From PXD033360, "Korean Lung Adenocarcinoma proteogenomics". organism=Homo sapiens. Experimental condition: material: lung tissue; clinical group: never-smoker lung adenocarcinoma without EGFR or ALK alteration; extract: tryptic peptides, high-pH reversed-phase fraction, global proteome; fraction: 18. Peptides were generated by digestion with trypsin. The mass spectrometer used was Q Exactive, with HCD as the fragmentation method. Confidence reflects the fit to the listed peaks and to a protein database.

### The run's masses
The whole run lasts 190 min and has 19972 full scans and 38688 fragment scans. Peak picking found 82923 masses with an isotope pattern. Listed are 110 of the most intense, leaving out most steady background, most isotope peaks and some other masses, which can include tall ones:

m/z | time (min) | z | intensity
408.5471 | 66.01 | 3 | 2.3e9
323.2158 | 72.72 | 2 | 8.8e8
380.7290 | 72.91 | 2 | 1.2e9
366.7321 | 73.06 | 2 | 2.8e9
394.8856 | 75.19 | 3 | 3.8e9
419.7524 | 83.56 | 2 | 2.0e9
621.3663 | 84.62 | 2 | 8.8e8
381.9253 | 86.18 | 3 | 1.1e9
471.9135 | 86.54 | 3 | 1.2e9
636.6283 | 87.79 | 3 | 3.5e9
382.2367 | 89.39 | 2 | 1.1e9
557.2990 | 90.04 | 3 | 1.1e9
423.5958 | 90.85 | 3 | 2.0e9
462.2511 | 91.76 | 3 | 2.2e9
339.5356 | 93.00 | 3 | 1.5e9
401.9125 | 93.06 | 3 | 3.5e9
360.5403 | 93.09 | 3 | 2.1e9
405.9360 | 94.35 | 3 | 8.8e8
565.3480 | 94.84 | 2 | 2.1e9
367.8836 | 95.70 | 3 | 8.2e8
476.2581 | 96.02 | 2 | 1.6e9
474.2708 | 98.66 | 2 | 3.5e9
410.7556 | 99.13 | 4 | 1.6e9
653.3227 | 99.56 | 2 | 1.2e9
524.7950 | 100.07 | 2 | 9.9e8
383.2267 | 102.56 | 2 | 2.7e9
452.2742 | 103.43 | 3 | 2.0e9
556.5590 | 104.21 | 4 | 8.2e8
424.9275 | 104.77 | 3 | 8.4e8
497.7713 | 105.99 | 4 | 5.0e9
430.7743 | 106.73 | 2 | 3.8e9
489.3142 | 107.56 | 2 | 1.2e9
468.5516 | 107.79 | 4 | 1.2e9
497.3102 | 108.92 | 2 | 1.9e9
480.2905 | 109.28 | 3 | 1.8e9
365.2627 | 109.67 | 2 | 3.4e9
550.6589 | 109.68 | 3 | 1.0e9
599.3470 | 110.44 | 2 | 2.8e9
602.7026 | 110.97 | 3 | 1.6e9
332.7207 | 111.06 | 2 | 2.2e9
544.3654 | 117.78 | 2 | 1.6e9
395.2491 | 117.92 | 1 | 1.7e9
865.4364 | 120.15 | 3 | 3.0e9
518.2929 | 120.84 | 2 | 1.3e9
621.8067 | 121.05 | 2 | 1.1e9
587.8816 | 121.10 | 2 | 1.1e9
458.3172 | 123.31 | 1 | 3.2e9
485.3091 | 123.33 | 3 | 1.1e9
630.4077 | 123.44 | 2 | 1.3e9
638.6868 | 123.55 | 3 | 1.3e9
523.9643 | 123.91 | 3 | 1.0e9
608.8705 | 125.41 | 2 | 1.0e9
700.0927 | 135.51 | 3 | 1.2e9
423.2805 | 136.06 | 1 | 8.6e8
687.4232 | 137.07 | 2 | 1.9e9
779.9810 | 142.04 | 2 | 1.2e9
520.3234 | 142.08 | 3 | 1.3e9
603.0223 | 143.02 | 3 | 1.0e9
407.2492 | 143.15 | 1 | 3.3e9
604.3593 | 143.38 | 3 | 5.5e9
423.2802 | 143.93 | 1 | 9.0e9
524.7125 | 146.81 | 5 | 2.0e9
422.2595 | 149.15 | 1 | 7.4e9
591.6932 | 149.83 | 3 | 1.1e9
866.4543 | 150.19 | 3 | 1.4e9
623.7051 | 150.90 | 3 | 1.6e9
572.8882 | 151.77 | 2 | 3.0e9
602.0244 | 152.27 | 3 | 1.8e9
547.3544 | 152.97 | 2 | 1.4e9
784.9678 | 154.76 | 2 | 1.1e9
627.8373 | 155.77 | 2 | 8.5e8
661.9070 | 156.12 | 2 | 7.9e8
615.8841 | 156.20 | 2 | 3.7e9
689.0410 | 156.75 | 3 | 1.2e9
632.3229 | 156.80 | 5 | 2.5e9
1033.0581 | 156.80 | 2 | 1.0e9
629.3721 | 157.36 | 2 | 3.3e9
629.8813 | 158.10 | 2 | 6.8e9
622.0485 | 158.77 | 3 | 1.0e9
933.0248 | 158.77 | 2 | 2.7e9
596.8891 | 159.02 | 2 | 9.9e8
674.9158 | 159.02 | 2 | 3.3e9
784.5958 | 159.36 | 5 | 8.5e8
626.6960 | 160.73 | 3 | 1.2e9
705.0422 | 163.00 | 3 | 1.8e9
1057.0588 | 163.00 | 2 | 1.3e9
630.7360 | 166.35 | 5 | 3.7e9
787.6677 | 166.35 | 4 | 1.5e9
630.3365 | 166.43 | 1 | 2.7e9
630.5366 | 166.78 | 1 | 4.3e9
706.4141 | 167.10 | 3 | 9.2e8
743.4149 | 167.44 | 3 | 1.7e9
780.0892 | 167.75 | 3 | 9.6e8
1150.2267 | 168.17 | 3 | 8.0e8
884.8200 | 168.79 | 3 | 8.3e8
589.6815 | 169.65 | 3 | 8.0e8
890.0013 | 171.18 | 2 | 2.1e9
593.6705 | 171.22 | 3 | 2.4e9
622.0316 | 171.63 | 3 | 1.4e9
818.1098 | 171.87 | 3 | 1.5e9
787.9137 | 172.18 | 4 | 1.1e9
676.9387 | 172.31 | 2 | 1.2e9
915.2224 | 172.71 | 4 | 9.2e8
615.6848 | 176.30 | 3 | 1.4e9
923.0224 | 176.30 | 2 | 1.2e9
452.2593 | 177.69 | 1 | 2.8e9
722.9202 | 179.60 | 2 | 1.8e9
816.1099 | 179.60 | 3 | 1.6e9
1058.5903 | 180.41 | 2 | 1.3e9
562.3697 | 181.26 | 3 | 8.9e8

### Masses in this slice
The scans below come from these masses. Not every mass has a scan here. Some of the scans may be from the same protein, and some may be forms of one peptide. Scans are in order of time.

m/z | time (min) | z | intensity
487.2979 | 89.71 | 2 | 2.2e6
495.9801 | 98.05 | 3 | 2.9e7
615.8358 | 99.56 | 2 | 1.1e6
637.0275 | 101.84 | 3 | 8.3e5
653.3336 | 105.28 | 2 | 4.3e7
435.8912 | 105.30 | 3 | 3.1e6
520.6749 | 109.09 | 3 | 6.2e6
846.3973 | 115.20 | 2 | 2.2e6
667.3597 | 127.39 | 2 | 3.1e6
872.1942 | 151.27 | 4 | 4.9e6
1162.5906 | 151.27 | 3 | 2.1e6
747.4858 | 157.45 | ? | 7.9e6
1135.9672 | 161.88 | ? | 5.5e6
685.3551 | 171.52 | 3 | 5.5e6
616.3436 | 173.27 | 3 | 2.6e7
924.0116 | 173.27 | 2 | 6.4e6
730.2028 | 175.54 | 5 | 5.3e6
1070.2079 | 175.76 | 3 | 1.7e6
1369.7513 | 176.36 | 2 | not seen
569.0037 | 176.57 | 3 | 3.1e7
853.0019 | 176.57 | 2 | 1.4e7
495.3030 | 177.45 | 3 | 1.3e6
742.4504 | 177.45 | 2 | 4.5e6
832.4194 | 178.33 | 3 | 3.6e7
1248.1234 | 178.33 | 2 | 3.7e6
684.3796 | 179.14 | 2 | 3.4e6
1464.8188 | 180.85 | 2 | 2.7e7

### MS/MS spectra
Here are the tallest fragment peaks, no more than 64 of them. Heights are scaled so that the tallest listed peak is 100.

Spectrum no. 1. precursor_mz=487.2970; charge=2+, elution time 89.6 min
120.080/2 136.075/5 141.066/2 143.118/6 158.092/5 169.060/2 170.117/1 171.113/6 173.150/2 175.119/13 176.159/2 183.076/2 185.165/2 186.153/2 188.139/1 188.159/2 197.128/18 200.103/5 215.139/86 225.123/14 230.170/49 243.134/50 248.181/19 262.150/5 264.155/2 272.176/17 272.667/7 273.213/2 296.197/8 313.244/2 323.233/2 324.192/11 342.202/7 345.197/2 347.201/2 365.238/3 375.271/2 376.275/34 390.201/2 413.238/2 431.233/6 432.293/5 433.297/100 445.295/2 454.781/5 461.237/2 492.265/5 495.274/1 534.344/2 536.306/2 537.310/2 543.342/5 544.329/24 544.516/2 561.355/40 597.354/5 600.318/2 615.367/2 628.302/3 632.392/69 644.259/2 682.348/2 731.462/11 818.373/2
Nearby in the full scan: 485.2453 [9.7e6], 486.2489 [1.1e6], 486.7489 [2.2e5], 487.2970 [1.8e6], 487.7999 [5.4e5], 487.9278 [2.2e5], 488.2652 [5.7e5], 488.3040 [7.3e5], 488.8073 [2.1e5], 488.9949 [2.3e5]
Fragment assignments:
143.118: int. VA-CO
171.113: int. VA
200.103: int. AQ
215.139: a2
225.123: b2-H2O
230.170: cleaved tag
243.134: b2
324.192: b3-H2O
342.202: b3
376.275: y1
413.238: b4
433.297: y2
543.342: y3-H2O
544.329: y3-NH3
561.355: y3
615.367: y4-NH3
632.392: y4
731.462: y5
ID: ELVAQGK(tmt)
Confidence in the match: probable, 95%
Alternatives: n/a
Source protein: Talin-1 (TLN1, Q9Y490) (or a close relative)

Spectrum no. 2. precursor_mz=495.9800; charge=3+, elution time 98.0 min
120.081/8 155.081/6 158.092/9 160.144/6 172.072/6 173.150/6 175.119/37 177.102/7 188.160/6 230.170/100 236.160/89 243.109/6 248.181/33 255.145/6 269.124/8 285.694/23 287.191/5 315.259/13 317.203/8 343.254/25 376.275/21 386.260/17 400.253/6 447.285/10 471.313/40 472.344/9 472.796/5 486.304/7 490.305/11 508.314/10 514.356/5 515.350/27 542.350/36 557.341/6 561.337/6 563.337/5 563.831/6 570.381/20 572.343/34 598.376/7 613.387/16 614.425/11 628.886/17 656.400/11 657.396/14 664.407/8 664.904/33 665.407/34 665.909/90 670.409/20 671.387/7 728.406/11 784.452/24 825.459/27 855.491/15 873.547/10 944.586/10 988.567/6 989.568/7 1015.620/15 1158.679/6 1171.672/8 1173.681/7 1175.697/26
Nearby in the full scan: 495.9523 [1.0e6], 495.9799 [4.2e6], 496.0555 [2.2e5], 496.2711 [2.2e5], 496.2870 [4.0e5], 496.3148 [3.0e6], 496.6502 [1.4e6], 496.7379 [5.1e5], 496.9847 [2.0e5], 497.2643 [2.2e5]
Fragment assignments:
158.092: y1-NH3
175.119: y1
230.170: cleaved tag
243.109: int. AGN
315.259: a1
343.254: b1
400.253: y5-NH3++
471.313: b2
472.796: y7++
490.305: prec-NH3+++
508.314: y8++
514.356: a3
515.350: y2-NH3
542.350: b3
563.831: y9-NH3++
572.343: y9++
613.387: b4
614.425: y3-NH3
670.409: b5
784.452: b6
855.491: b7
873.547: y6
944.586: y7
1015.620: y8
ID: (tmt)-LQAAGNAVK(tmt)R
Confidence in the match: secure, 99%
Alternatives: n/a
Source protein: Talin-1 (TLN1, Q9Y490) (or a close relative)

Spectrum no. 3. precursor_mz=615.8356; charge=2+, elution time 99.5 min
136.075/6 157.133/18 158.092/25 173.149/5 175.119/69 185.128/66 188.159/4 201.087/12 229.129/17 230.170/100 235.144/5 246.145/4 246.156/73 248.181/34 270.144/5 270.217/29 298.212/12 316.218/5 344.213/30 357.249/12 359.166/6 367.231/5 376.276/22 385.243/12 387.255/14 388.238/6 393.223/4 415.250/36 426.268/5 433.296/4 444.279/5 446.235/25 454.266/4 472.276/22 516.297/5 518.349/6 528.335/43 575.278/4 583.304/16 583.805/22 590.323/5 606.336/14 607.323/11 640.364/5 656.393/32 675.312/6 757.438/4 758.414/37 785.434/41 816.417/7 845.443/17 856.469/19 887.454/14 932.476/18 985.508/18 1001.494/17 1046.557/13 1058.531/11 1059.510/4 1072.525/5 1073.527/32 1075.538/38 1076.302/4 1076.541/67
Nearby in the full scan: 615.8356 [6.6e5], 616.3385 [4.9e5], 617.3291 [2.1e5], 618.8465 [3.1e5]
Fragment assignments:
158.092: y1-NH3
175.119: y1
229.129: y2-NH3
230.170: cleaved tag
246.156: y2
316.218: a1
344.213: b1
387.255: a2
415.250: b2
446.235: y4
528.335: b3
575.278: y5
607.323: prec-NH3++
656.393: b4
757.438: a5
785.434: b5
816.417: y7
856.469: b6
887.454: y8
985.508: b7
ID: (tmt)-NALQEAEAR
Confidence in the match: secure, 99%
Alternatives: n/a
Source protein: Histone-lysine N-methyltransferase NSD2 (NSD2, O96028)

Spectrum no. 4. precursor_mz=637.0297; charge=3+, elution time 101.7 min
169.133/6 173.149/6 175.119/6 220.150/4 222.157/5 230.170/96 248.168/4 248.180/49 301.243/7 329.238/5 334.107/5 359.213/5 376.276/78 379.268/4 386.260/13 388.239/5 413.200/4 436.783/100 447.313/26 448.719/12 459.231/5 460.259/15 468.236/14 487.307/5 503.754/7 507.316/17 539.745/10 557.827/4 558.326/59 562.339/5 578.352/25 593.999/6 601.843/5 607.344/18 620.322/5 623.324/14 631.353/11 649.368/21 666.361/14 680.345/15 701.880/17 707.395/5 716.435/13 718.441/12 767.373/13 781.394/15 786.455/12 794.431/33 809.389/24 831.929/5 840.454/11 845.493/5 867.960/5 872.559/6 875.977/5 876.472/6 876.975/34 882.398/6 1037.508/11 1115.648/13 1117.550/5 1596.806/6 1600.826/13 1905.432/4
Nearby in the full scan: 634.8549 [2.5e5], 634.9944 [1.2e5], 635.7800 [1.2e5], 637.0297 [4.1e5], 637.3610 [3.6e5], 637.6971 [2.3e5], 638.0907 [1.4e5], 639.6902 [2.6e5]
Fragment assignments:
230.170: cleaved tag
301.243: a1
329.238: b1
376.276: y1
379.268: b3++
436.783: b4++
507.316: y2
558.326: b6++
578.352: y3
601.843: b7++
631.353: prec-NH3+++
666.361: b8++
701.880: b9++
707.395: y4
794.431: y5
872.559: b4
1037.508: y7
1115.648: b6
ID: (tmt)-VK(tmt)ADQDSEAMK(tmt)
Confidence in the match: secure, 99%
Alternatives: n/a
Source protein: Talin-1 (TLN1, Q9Y490)
Likely interfering peptide: (tmt)-ETYGEM(ox)ADC(cam)C(cam)AK(tmt) (3+, m/z 636.96): y2 447.313, b2 460.259, y3 607.344, b3 623.324, b4 680.345, y4 767.373, b5 809.389, y5 882.398

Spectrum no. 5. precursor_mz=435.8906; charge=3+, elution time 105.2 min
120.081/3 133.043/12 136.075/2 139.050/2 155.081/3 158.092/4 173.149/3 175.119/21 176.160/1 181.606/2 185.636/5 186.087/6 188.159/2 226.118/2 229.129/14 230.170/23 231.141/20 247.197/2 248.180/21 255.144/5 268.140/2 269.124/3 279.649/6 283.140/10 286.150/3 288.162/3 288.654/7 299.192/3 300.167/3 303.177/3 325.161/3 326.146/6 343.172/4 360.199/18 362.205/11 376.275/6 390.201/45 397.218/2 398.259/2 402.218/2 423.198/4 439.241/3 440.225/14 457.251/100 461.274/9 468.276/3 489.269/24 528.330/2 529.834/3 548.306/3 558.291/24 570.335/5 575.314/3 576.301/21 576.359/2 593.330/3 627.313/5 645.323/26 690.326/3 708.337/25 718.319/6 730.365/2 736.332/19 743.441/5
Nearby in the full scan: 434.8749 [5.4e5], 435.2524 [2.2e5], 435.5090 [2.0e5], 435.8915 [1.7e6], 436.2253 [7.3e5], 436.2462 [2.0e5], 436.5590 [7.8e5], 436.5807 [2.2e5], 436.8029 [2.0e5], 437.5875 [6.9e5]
Fragment assignments:
133.043: immonium C(cam)
155.081: int. PG
158.092: y1-NH3
175.119: y1
186.087: int. GQ
229.129: y4++
230.170: cleaved tag
283.140: int. PGQ
286.150: y2-NH3
303.177: y2
343.172: y3-NH3
360.199: y3
362.205: a1
390.201: b1
439.241: y4-H2O
440.225: y4-NH3
457.251: y4
461.274: a2
489.269: b2
548.306: a3
558.291: b3-H2O
570.335: y5
576.301: b3
708.337: a4
718.319: b4-H2O
730.365: y6
736.332: b4
ID: (tmt)-C(cam)VSC(cam)LPGQR
Confidence in the match: secure, 99%
Alternatives: n/a
Source protein: Talin-1 (TLN1, Q9Y490)

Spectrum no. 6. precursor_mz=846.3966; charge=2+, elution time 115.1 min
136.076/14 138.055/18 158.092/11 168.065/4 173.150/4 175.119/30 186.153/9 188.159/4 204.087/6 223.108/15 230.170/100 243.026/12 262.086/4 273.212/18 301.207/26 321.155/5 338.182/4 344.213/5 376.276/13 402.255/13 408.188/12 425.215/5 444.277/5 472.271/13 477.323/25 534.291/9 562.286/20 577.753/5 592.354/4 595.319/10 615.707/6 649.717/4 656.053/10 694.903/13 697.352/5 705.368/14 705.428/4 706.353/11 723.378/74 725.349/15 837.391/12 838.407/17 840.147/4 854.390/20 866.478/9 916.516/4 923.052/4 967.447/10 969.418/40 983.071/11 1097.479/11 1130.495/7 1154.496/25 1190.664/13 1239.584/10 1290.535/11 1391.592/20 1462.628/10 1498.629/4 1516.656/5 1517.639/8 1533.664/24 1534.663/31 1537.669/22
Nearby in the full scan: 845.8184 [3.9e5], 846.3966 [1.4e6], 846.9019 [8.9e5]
Fragment assignments:
136.076: immonium Y
158.092: y1-NH3
175.119: y1
230.170: cleaved tag
262.086: int. TC(cam)
273.212: a1
301.207: b1
321.155: y2-NH3
338.182: y2
402.255: b2
408.188: y3-NH3
425.215: y3
534.291: a3
562.286: b3
595.319: y5
697.352: a4
705.368: y6-H2O
706.353: y6-NH3
723.378: y6
725.349: b4
837.391: prec-H2O++
838.407: y7
854.390: b5
967.447: y8
969.418: b6
1097.479: b7
1154.496: b8
1290.535: y10
1391.592: y11
ID: (tmt)-ATC(cam)YEDQGISYR
Confidence in the match: secure, 99%
Alternatives: n/a
Source protein: Tissue-type plasminogen activator (PLAT, P00750)

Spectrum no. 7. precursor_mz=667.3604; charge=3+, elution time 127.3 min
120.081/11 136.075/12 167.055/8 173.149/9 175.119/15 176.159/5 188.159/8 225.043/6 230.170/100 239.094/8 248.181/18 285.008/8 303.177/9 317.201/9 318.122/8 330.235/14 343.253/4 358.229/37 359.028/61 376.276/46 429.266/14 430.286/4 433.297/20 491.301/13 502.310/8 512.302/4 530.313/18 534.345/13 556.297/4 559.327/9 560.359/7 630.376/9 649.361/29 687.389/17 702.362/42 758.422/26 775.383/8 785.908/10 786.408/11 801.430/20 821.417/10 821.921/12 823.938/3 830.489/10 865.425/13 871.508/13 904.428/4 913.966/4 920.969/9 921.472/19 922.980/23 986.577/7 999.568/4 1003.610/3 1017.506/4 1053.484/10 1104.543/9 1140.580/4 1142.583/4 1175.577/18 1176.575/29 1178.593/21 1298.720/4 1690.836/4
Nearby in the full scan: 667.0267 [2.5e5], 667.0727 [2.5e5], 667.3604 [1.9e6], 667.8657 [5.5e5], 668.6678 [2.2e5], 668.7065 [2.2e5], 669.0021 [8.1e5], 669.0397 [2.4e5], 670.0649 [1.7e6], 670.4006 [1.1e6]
Fragment assignments:
136.075: immonium Y
230.170: cleaved tag
330.235: a1
358.229: b1
376.276: y1
429.266: b2
491.301: y2
502.310: y7++
512.302: b3-H2O
530.313: b3
630.376: y3-NH3
649.361: y9++
702.362: b5
785.908: y12++
786.408: y12++ iso1
830.489: y5-NH3
865.425: b6
986.577: y7-NH3
1003.610: y7
1053.484: b8
ID: (tmt)-QATGDYMGVSLRDK(tmt) selected as M+1
Confidence in the match: secure, 99%
Alternatives: n/a
Source protein: Laminin subunit alpha-5 (LAMA5, O15230)

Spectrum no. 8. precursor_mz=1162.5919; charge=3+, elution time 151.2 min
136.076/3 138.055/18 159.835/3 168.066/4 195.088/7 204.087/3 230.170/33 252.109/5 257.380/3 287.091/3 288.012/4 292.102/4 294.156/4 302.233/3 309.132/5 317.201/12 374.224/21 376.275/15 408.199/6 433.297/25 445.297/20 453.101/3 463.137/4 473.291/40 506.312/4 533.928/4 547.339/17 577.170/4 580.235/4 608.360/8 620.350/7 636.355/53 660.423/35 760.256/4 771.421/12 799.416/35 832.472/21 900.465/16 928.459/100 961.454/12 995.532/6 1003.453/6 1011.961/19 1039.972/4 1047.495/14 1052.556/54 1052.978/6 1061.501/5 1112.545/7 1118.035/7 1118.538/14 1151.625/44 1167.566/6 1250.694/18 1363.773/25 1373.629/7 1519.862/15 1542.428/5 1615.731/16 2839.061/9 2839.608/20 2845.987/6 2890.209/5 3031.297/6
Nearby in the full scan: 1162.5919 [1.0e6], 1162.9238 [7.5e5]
Fragment assignments:
136.076: immonium Y
195.088: int. HG
230.170: cleaved tag
252.109: int. NH
294.156: int. HGV
309.132: int. NHG
317.201: b1
374.224: b2
376.275: y1
408.199: int. VNHG
433.297: y2
445.297: a3
473.291: b3
547.339: y3
608.360: a4
636.355: b4
660.423: y4
771.421: a5
799.416: b5
832.472: y6
900.465: a6
928.459: b6
995.532: y7
1003.453: b16-NH3++
1011.961: b16++
1052.556: y8
1052.978: b17-NH3++
1061.501: b17++
1112.545: b8
1118.035: b18++
1118.538: b18++ iso1
1151.625: y9
1167.566: b19++
1250.694: y10
1363.773: y11
1373.629: b10
1519.862: y13
1615.731: b12
ID: (tmt)-SGVYYEPSC(cam)TQNVNHGVLVVGYGDLNGK(tmt) selected as M+1
Confidence in the match: secure, 99%
Alternatives: n/a
Source protein: Cathepsin S (CTSS, P25774)

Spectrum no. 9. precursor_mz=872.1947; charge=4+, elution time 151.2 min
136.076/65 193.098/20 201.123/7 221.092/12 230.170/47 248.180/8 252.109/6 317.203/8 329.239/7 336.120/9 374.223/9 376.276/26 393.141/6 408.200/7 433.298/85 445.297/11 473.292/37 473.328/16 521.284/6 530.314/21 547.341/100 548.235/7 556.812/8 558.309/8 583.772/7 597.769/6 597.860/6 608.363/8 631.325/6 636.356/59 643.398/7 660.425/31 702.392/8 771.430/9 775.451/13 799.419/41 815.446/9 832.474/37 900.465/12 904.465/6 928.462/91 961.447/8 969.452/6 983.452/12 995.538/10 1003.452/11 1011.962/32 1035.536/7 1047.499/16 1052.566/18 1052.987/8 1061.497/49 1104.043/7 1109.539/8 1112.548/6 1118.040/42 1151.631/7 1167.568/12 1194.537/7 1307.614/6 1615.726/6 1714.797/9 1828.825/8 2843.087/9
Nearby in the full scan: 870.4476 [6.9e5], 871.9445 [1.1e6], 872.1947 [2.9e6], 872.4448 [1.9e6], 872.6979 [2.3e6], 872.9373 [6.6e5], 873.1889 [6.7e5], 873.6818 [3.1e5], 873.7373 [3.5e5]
Fragment assignments:
136.076: immonium Y
193.098: int. GY-CO
221.092: int. GY
230.170: cleaved tag
252.109: int. NH
317.203: b1
336.120: int. YGD
374.223: b2
376.276: y1
393.141: int. GYGD
408.200: int. VNHG
433.298: y2
445.297: a3
473.292: b3
530.314: y3-NH3
547.341: y3
608.363: a4
636.356: b4
643.398: y4-NH3
660.425: y4
771.430: a5
775.451: y5
799.419: b5
815.446: y6-NH3
832.474: y6
900.465: a6
928.462: b6
983.452: b15++
995.538: y7
1003.452: b16-NH3++
1011.962: b16++
1035.536: y8-NH3
1052.566: y8
1052.987: b17-NH3++
1061.497: b17++
1112.548: b8
1118.040: b18++
1151.631: y9
1167.568: b19++
1615.726: b12
1714.797: b13
1828.825: b14
ID: (tmt)-SGVYYEPSC(cam)TQNVNHGVLVVGYGDLNGK(tmt) selected as M+1
Confidence in the match: secure, 99%
Alternatives: n/a
Source protein: Cathepsin S (CTSS, P25774)

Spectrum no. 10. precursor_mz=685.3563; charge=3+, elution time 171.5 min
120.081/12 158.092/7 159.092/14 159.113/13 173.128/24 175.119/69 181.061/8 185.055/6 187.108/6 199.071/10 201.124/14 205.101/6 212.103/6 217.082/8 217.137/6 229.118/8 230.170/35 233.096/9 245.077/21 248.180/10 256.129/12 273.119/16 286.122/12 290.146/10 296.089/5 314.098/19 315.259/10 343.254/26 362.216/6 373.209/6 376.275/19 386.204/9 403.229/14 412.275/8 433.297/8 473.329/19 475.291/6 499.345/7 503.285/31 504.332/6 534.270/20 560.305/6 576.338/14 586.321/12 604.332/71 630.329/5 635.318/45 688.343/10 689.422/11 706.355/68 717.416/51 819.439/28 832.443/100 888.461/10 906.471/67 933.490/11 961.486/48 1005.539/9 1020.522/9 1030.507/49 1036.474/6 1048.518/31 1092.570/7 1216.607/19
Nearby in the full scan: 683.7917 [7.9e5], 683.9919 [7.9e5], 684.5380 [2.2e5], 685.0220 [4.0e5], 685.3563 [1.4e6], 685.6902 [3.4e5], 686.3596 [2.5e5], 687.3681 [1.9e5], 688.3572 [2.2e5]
Fragment assignments:
158.092: y1-NH3
159.113: int. SV-CO
173.128: int. SL-CO
175.119: y1
187.108: int. SV
199.071: int. ES-H2O
201.124: int. SL
205.101: int. TM-CO
217.082: int. ES
229.118: int. LD
230.170: cleaved tag
233.096: int. TM
245.077: int. DE
273.119: y2-NH3
290.146: y2
315.259: a1
343.254: b1
373.209: int. SLAT
386.204: y3-NH3
403.229: y3
475.291: a2
503.285: b2
534.270: y4
576.338: a3
586.321: b3-H2O
604.332: b3
635.318: y5
688.343: y6-H2O
689.422: a4
706.355: y6
717.416: b4
819.439: y7
832.443: b5
888.461: y8-H2O
906.471: y8
933.490: a6
961.486: b6
1005.539: y9
1020.522: a7
1030.507: b7-H2O
1048.518: b7
1092.570: y10
1216.607: b9-H2O
ID: (tmt)-LC(cam)TLDESVSLATMIDR selected as M+1
Confidence in the match: secure, 99%
Alternatives: n/a
Source protein: NIF3-like protein 1 (NIF3L1, Q9GZT8)

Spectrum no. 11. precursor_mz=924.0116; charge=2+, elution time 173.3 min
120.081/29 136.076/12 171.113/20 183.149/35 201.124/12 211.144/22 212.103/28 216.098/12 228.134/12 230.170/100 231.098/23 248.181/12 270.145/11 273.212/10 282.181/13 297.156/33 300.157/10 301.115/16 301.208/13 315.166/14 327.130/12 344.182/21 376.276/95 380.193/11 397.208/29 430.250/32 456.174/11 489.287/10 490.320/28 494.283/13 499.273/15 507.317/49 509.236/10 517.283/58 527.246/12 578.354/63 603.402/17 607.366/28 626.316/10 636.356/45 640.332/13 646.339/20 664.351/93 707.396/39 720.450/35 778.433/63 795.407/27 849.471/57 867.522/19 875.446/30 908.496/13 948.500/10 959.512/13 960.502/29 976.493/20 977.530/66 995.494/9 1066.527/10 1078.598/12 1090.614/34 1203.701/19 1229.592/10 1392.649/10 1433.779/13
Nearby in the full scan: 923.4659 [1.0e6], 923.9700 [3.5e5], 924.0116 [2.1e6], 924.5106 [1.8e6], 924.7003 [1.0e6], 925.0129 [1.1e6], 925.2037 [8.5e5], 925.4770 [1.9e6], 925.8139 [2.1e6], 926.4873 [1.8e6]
Fragment assignments:
171.113: b2
216.098: int. AGS
228.134: b3
230.170: cleaved tag
297.156: b4-H2O
315.166: b4
344.182: int. TEL
376.276: y1
507.317: y2
578.354: y3
626.316: b7-H2O
707.396: y4
778.433: y5
849.471: y6
959.512: y7-H2O
960.502: y7-NH3
977.530: y7
1090.614: y8
1203.701: y9
1433.779: y11
ID: VAGSVTELIQAAEAMK(tmt)
Confidence in the match: secure, 99%
Alternatives: n/a
Source protein: Talin-1 (TLN1, Q9Y490)

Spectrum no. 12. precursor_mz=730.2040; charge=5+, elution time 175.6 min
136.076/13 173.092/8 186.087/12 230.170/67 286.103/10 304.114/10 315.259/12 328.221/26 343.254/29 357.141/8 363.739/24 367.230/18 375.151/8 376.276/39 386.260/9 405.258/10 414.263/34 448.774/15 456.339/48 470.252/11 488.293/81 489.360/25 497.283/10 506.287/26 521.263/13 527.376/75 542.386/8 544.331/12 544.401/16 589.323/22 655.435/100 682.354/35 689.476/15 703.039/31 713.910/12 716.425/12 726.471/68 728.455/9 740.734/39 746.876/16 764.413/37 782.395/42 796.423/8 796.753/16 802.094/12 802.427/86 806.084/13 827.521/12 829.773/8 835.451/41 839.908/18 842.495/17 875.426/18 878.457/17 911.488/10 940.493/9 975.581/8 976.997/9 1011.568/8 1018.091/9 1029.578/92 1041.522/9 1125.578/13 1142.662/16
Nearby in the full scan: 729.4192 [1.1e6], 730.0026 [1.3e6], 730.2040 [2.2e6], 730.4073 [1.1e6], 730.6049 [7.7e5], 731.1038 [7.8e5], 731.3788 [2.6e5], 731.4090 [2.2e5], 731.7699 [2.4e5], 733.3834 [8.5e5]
Fragment assignments:
173.092: int. AT
186.087: int. NA
230.170: cleaved tag
286.103: int. TSD-H2O
304.114: int. TSD
315.259: a1
343.254: b1
367.230: y4++
375.151: int. ATSD
376.276: y1
456.339: b2
488.293: y6++
527.376: b3
542.386: int. AIK(tmt)
544.331: int. K(tmt)AD
589.323: y8++
655.435: b4
682.354: y10++
703.039: y15+++
716.425: y4-NH3
726.471: b5
740.734: y16+++
746.876: y11++
764.413: y17+++
782.395: y12++
802.427: y18+++
827.521: b6
835.451: y19+++
839.908: y13++
875.426: y14++
911.488: y21+++
940.493: y22+++
975.581: y6
1011.568: b8-H2O
1029.578: b8
1142.662: b9
ID: (tmt)-ILAQATSDLVNAIK(tmt)ADAEGESDLENSRK(tmt) selected as M+1
Confidence in the match: secure, 99%
Alternatives: n/a
Source protein: Talin-1 (TLN1, Q9Y490)

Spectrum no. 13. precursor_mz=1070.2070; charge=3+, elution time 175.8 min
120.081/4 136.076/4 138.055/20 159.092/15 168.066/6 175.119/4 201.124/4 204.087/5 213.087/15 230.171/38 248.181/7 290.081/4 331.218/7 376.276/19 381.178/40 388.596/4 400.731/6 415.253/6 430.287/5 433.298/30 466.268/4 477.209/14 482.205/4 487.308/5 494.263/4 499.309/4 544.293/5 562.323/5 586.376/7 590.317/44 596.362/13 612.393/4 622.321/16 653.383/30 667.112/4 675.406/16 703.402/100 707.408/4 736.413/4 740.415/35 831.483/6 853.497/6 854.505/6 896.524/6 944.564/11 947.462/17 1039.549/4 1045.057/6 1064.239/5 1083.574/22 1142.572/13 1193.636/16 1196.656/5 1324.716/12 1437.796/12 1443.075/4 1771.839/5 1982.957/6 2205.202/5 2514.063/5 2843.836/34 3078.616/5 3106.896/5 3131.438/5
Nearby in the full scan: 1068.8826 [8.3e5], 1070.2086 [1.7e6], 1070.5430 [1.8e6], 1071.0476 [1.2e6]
Fragment assignments:
136.076: immonium Y
159.092: immonium W
201.124: int. LS
213.087: int. PD
230.171: cleaved tag
290.081: int. EC(cam)
331.218: b1
376.276: y1
381.178: int. PPAD
430.287: b2
433.298: y2
494.263: int. PPADL
562.323: a3
590.317: b3
596.362: y3
622.321: int. PPADLQ
653.383: y4
675.406: a4
703.402: b4
740.415: y5
853.497: y6
854.505: y6 iso1
1083.574: b8
1142.572: y8
1196.656: b9
1324.716: b10
1437.796: b11
ID: (tmt)-TVC(cam)LPPADLQLPDWTEC(cam)ELSGYGK(tmt) selected as M+1
Confidence in the match: secure, 99%
Alternatives: n/a
Source protein: Tissue-type plasminogen activator (PLAT, P00750)

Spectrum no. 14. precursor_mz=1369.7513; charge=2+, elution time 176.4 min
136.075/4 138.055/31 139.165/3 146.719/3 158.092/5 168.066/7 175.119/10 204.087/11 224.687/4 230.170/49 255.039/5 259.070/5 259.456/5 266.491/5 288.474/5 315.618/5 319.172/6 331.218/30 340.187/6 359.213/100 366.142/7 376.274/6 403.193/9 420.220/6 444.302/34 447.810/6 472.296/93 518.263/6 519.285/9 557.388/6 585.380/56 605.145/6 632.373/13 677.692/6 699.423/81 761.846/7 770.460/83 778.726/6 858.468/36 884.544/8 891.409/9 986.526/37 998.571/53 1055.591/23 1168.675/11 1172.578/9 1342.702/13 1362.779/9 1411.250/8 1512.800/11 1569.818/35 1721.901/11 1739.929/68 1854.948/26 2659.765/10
Fragment assignments:
158.092: y1-NH3
175.119: y1
230.170: cleaved tag
319.172: y3
331.218: a1
340.187: int. PEI
359.213: b1
403.193: y4-NH3
420.220: y4
444.302: a2
472.296: b2
519.285: y5
557.388: a3
585.380: b3
632.373: y6
699.423: b4
770.460: b5
858.468: y8
986.526: y10
998.571: b7
1055.591: b8
1168.675: b9
1342.702: y14
1512.800: y16
1569.818: y17
1721.901: y19-H2O
1739.929: y19
1854.948: y20
ID: (tmt)-EIINAIDGIGGLGIGEGAPEIVTGSR selected as M+1
Confidence in the match: secure, 99%
Alternatives: n/a
Source protein: Dynein axonemal assembly factor 10 (DNAAF10, Q96MX6)

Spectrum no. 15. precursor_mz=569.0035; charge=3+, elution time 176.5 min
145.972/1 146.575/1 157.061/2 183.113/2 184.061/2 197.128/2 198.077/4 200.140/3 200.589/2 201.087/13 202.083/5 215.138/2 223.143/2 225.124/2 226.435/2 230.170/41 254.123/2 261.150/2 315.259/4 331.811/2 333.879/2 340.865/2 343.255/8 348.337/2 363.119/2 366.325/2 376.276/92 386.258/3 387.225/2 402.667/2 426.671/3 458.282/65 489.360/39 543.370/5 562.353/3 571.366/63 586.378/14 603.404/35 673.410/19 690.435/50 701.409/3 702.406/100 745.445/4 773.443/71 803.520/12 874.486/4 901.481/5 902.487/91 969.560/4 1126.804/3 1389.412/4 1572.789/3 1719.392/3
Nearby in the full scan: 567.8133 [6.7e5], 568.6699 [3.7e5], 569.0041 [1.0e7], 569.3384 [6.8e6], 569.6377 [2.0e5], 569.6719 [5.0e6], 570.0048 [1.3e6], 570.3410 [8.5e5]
Fragment assignments:
201.087: int. AE
202.083: int. SN
230.170: cleaved tag
315.259: a1
343.255: b1
376.276: y1
458.282: b2
489.360: y2
543.370: a3
571.366: b3
586.378: y3-NH3
603.404: y3
673.410: y4-NH3
690.435: y4
702.406: b4
745.445: a5
773.443: b5
803.520: y5
874.486: a6
902.487: b6
ID: (tmt)-LDLMAEISNLK(tmt)
Confidence in the match: secure, 99%
Alternatives: n/a
Source protein: Liprin-beta-1 (PPFIBP1, Q86W92)

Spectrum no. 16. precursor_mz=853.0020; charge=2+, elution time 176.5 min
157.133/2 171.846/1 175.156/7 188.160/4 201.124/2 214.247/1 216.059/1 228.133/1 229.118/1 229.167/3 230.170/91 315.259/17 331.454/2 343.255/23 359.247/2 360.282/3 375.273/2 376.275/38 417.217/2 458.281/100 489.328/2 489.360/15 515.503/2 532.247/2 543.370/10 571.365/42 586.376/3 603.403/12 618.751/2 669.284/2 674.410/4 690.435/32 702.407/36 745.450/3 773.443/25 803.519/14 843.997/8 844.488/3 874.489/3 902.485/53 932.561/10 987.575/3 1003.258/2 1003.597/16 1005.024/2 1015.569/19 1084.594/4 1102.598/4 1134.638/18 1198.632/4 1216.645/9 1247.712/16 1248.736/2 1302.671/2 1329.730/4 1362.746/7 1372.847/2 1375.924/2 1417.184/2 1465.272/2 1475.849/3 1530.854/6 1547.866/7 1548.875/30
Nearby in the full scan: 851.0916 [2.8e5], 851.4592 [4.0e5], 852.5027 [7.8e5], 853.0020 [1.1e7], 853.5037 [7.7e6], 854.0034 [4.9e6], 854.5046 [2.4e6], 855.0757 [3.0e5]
Same neutral mass as scan 15, in a different charge state and at about the same time. Recurring here: that scan's b4, b5, b6, y1, y2, y3, y4 and y5.
Fragment assignments:
201.124: int. IS
228.133: int. NL
229.118: int. DL
230.170: cleaved tag
315.259: a1
343.255: b1
359.247: y1-NH3
376.275: y1
458.281: b2
489.360: y2
543.370: a3
571.365: b3
586.376: y3-NH3
603.403: y3
674.410: a4
690.435: y4
702.407: b4
745.450: a5
773.443: b5
803.519: y5
843.997: prec-H2O++
844.488: prec-NH3++
874.489: a6
902.485: b6
932.561: y6
987.575: a7
1003.597: y7
1015.569: b7
1084.594: b8-H2O
1102.598: b8
1134.638: y8
1198.632: b9-H2O
1216.645: b9
1247.712: y9
1329.730: b10
1362.746: y10
ID: (tmt)-LDLMAEISNLK(tmt)
Confidence in the match: secure, 99%
Alternatives: n/a
Source protein: Liprin-beta-1 (PPFIBP1, Q86W92)

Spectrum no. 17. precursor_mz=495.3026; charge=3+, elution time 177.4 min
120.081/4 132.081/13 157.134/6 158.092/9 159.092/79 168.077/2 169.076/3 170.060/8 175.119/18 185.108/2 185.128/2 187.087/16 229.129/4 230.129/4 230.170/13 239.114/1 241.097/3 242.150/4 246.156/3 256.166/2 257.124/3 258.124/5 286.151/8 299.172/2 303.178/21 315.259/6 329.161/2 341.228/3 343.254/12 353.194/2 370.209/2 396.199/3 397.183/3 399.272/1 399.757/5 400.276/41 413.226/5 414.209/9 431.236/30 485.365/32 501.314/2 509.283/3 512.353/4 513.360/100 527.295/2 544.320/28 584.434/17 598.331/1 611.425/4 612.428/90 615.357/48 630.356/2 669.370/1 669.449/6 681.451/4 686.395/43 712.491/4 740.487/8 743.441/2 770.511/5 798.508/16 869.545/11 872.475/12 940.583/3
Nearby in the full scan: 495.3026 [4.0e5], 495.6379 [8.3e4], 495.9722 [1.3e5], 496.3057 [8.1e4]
Fragment assignments:
157.134: int. AL-CO
158.092: y1-NH3
159.092: immonium W
175.119: y1
185.128: int. AL
229.129: y2-NH3
230.129: int. WA-CO
230.170: cleaved tag
242.150: int. LQ
246.156: y2
256.166: int. AAL
257.124: int. QGA
258.124: int. WA
286.151: y3-NH3
299.172: int. LQG
303.178: y3
315.259: a1
329.161: int. WAA
343.254: b1
370.209: int. ALQG
400.276: b2
413.226: y4-H2O
414.209: y4-NH3
431.236: y4
485.365: a3
513.360: b3
527.295: y5-NH3
544.320: y5
584.434: a4
598.331: y6-NH3
612.428: b4
615.357: y6
669.370: y7-NH3
686.395: y7
770.511: a5
798.508: b5
869.545: b6
872.475: y8
940.583: b7
ID: (tmt)-LGLVWAALQGAR
Confidence in the match: secure, 99%
Alternatives: n/a
Source protein: Laminin subunit alpha-5 (LAMA5, O15230)

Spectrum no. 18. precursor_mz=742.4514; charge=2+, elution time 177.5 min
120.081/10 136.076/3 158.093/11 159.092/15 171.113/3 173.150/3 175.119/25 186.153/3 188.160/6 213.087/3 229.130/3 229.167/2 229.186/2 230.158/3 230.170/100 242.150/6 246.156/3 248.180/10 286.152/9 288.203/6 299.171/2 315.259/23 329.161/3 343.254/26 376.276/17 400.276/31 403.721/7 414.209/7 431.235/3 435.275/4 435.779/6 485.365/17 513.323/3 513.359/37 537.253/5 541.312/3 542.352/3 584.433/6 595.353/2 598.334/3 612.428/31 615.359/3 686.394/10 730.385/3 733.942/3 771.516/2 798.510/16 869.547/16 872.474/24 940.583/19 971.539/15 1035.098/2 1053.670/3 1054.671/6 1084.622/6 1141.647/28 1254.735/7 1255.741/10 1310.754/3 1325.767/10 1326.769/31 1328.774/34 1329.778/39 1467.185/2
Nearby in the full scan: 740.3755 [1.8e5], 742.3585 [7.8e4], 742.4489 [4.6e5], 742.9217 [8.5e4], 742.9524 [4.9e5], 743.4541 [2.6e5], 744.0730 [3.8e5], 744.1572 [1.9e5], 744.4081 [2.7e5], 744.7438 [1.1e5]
The same neutral mass as scan 17, at another charge and at about the same time. Recurring here: that scan's b6, b7, y1, y2, y4, y6, y7 and y8.
Fragment assignments:
158.093: y1-NH3
159.092: immonium W
171.113: int. GL
175.119: y1
229.130: y2-NH3
230.170: cleaved tag
242.150: int. LQ
246.156: y2
286.152: y3-NH3
299.171: int. LQG
315.259: a1
329.161: int. WAA
343.254: b1
400.276: b2
414.209: y4-NH3
431.235: y4
485.365: a3
513.359: b3
584.433: a4
598.334: y6-NH3
612.428: b4
615.359: y6
686.394: y7
733.942: prec-NH3++
798.510: b5
869.547: b6
872.474: y8
940.583: b7
971.539: y9
1053.670: b8
1084.622: y10
1141.647: y11
ID: (tmt)-LGLVWAALQGAR
Confidence in the match: secure, 99%
Alternatives: n/a
Source protein: Laminin subunit alpha-5 (LAMA5, O15230)

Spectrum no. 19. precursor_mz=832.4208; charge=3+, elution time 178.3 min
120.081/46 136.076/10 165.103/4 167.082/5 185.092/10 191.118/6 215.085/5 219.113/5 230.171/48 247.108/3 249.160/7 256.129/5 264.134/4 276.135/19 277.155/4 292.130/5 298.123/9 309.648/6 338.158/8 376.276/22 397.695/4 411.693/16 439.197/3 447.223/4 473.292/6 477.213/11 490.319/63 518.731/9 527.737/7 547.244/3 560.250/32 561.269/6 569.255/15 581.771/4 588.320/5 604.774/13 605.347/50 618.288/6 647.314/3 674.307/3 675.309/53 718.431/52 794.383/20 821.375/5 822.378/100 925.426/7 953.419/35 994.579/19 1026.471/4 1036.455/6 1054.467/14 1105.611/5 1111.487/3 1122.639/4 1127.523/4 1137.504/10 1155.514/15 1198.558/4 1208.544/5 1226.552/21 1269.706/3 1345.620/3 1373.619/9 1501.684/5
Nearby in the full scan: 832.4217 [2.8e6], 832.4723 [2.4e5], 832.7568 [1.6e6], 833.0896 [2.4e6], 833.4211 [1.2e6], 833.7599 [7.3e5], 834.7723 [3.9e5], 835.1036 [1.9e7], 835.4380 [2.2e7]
Fragment assignments:
120.081: immonium F
136.076: immonium Y
191.118: int. AF-CO
219.113: int. AF
230.171: cleaved tag
249.160: int. YI-CO
264.134: int. QY-CO
276.135: int. FQ
277.155: int. YI
292.130: int. QY
376.276: y1
439.197: int. FQY
447.223: b2
473.292: y2-NH3
490.319: y2
561.269: b3
588.320: y3-NH3
605.347: y3
618.288: b4
647.314: a5
675.309: b5
718.431: y4
794.383: a6
822.378: b6
925.426: a7
953.419: b7
994.579: y6
1026.471: a8
1036.455: b8-H2O
1054.467: b8
1105.611: y7-NH3
1122.639: y7
1127.523: a9
1137.504: b9-H2O
1155.514: b9
1198.558: a10
1208.544: b10-H2O
1226.552: b10
1269.706: y8
1345.620: a11
1373.619: b11
1501.684: b12
ID: (tmt)-GC(cam)NGGFMTTAFQYIIDNK(tmt)
Confidence in the match: secure, 99%
Alternatives: n/a
Source protein: Cathepsin S (CTSS, P25774)

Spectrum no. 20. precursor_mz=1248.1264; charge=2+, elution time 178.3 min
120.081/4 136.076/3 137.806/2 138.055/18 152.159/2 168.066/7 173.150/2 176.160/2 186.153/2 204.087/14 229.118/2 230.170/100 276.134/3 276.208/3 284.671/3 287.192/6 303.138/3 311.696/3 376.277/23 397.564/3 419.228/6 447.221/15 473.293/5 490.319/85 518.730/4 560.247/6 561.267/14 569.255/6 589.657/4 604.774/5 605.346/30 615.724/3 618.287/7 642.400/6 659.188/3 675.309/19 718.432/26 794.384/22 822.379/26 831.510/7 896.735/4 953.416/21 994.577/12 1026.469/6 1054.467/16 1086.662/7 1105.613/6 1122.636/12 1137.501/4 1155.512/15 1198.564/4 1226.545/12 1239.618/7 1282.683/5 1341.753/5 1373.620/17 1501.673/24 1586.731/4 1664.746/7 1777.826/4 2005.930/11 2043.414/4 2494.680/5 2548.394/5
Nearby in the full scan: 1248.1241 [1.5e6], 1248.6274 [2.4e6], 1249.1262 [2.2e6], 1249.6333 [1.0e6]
Same neutral mass as scan 19, in a different charge state and at about the same time. Recurring here: scan 19's b11, b12, y1, y2, y3, y4, y6 and y7.
Fragment assignments:
120.081: immonium F
136.076: immonium Y
229.118: int. ID
230.170: cleaved tag
276.134: int. FQ
287.192: b1
376.277: y1
419.228: a2
447.221: b2
473.293: y2-NH3
490.319: y2
561.267: b3
605.346: y3
618.287: b4
675.309: b5
718.432: y4
794.384: a6
822.379: b6
831.510: y5
953.416: b7
994.577: y6
1026.469: a8
1054.467: b8
1105.613: y7-NH3
1122.636: y7
1137.501: b9-H2O
1155.512: b9
1226.545: b10
1239.618: prec-NH3++
1373.620: b11
1501.673: b12
1664.746: b13
1777.826: b14
2005.930: b16
ID: (tmt)-GC(cam)NGGFMTTAFQYIIDNK(tmt)
Confidence in the match: secure, 99%
Alternatives: n/a
Source protein: Cathepsin S (CTSS, P25774)

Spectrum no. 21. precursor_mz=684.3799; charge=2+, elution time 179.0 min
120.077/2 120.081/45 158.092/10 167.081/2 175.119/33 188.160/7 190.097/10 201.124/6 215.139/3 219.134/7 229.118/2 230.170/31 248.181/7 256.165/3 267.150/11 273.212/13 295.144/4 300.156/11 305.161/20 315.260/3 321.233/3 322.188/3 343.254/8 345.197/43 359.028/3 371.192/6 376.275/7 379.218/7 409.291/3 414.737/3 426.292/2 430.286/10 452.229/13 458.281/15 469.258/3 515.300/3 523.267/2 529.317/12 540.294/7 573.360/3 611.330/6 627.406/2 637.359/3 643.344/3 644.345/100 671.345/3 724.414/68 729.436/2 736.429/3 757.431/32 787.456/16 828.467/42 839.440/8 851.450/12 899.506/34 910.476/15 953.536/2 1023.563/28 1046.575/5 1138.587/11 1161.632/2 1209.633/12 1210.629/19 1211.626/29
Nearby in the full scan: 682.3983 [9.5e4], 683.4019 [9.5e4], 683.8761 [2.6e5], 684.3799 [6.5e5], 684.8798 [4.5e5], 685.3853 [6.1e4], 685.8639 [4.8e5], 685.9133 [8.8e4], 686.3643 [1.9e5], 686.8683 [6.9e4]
Fragment assignments:
120.081: immonium F
158.092: y1-NH3
175.119: y1
201.124: int. DI-CO
229.118: int. DI
230.170: cleaved tag
256.165: int. IAA
267.150: int. FF-CO
295.144: int. FF
300.156: int. LAD
305.161: y2-NH3
322.188: y2
345.197: b1
371.192: int. ADIA
430.286: a2
452.229: y3-NH3
458.281: b2
469.258: y3
523.267: y4-NH3
529.317: b3
540.294: y4
611.330: y5
644.345: b4
724.414: y6
729.436: a5
757.431: b5
828.467: b6
839.440: y7
899.506: b7
910.476: y8
1023.563: y9
1046.575: b8
ID: (tmt)-DLADIAAFFR
Confidence in the match: secure, 99%
Alternatives: n/a
Source protein: Triple functional domain protein (TRIO, O75962)

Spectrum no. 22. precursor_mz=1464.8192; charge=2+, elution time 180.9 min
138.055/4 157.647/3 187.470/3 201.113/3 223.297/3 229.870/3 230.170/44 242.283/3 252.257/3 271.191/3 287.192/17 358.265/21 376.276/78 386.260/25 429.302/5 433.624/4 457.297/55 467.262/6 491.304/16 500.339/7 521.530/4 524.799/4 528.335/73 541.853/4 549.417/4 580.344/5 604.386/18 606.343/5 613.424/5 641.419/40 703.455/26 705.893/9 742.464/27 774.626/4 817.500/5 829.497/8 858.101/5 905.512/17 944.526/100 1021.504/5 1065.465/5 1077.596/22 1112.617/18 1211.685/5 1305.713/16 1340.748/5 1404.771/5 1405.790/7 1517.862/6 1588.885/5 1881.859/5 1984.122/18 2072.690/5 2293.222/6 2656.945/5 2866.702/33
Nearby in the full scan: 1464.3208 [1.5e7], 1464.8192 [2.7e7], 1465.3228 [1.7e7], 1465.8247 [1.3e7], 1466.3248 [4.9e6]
Fragment assignments:
230.170: cleaved tag
287.192: b1
358.265: a2
376.276: y1
386.260: b2
429.302: a3
457.297: b3
467.262: int. PAVQA
491.304: y2
500.339: a4
528.335: b4
580.344: int. PAVQAI
604.386: y3
613.424: a5
641.419: b5
703.455: y4
742.464: b6
829.497: b7
905.512: y6
944.526: b8
1077.596: y8
1112.617: b10
1211.685: b11
1305.713: y10
1404.771: y11
1517.862: y12
1984.122: y17
ID: (tmt)-GVAALTSDPAVQAIVLDTASDVLDK(tmt) selected as M+1
Confidence in the match: secure, 99%
Alternatives: n/a
Source protein: Talin-1 (TLN1, Q9Y490)

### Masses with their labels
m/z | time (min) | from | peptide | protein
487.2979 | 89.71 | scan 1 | ELVAQGK(tmt) | TLN1 (or a close relative)
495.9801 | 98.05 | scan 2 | (tmt)-LQAAGNAVK(tmt)R | TLN1 (or a close relative)
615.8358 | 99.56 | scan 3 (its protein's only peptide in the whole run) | (tmt)-NALQEAEAR | NSD2 (rests on one peptide)
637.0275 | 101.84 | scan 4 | (tmt)-VK(tmt)ADQDSEAMK(tmt) | TLN1
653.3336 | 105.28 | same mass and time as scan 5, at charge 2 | (tmt)-C(cam)VSC(cam)LPGQR | TLN1
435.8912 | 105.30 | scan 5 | (tmt)-C(cam)VSC(cam)LPGQR | TLN1
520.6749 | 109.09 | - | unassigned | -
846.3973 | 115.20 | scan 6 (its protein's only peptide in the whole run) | (tmt)-ATC(cam)YEDQGISYR | PLAT (rests on one peptide)
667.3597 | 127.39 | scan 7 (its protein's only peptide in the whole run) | (tmt)-QATGDYMGVSLRDK(tmt) selected as M+1 | LAMA5 (rests on one peptide)
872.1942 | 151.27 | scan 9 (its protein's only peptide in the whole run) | (tmt)-SGVYYEPSC(cam)TQNVNHGVLVVGYGDLNGK(tmt) selected as M+1 | CTSS (rests on one peptide)
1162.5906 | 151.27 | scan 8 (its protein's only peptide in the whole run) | (tmt)-SGVYYEPSC(cam)TQNVNHGVLVVGYGDLNGK(tmt) selected as M+1 | CTSS (rests on one peptide)
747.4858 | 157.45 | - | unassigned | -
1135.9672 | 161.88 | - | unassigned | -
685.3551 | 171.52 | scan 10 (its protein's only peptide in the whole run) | (tmt)-LC(cam)TLDESVSLATMIDR selected as M+1 | NIF3L1 (rests on one peptide)
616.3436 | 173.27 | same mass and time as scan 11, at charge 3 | VAGSVTELIQAAEAMK(tmt) | TLN1
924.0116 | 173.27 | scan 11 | VAGSVTELIQAAEAMK(tmt) | TLN1
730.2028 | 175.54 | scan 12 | (tmt)-ILAQATSDLVNAIK(tmt)ADAEGESDLENSRK(tmt) selected as M+1 | TLN1
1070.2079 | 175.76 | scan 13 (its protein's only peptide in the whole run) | (tmt)-TVC(cam)LPPADLQLPDWTEC(cam)ELSGYGK(tmt) selected as M+1 | PLAT (rests on one peptide)
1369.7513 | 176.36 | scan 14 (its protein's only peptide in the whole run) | (tmt)-EIINAIDGIGGLGIGEGAPEIVTGSR selected as M+1 | DNAAF10 (rests on one peptide)
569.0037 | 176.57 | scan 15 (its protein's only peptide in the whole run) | (tmt)-LDLMAEISNLK(tmt) | PPFIBP1 (rests on one peptide)
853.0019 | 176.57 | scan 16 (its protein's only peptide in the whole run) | (tmt)-LDLMAEISNLK(tmt) | PPFIBP1 (rests on one peptide)
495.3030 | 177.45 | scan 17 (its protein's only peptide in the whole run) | (tmt)-LGLVWAALQGAR | LAMA5 (rests on one peptide)
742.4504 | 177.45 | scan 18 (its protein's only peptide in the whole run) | (tmt)-LGLVWAALQGAR | LAMA5 (rests on one peptide)
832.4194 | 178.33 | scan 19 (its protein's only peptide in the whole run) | (tmt)-GC(cam)NGGFMTTAFQYIIDNK(tmt) | CTSS (rests on one peptide)
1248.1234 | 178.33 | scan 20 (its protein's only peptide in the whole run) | (tmt)-GC(cam)NGGFMTTAFQYIIDNK(tmt) | CTSS (rests on one peptide)
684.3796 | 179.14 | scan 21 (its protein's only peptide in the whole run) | (tmt)-DLADIAAFFR | TRIO (rests on one peptide)
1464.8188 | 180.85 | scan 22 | (tmt)-GVAALTSDPAVQAIVLDTASDVLDK(tmt) selected as M+1 | TLN1

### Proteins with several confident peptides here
- Scans 1, 2, 4, 5, 11, 12 and 22: 7 peptides of Talin-1 (TLN1, Q9Y490). These scans cover residues 828-855, 1137-1161, 1199-1207, 2276-2291, 2369-2375, 2444-2454 and 2456-2465 of its 2541 residues. 2 of the peptides could also come from a close relative.
- Scans 6 and 13: 2 peptides of Tissue-type plasminogen activator (PLAT, P00750). These scans cover residues 125-136 and 428-451 of its 562 residues.
- Scans 7, 17 and 18: 2 peptides of Laminin subunit alpha-5 (LAMA5, O15230). These scans cover residues 2583-2594 and 2789-2802 of its 3695 residues.
- Scans 8, 9, 19 and 20: 2 peptides of Cathepsin S (CTSS, P25774). These scans cover residues 179-196 and 264-291 of its 331 residues.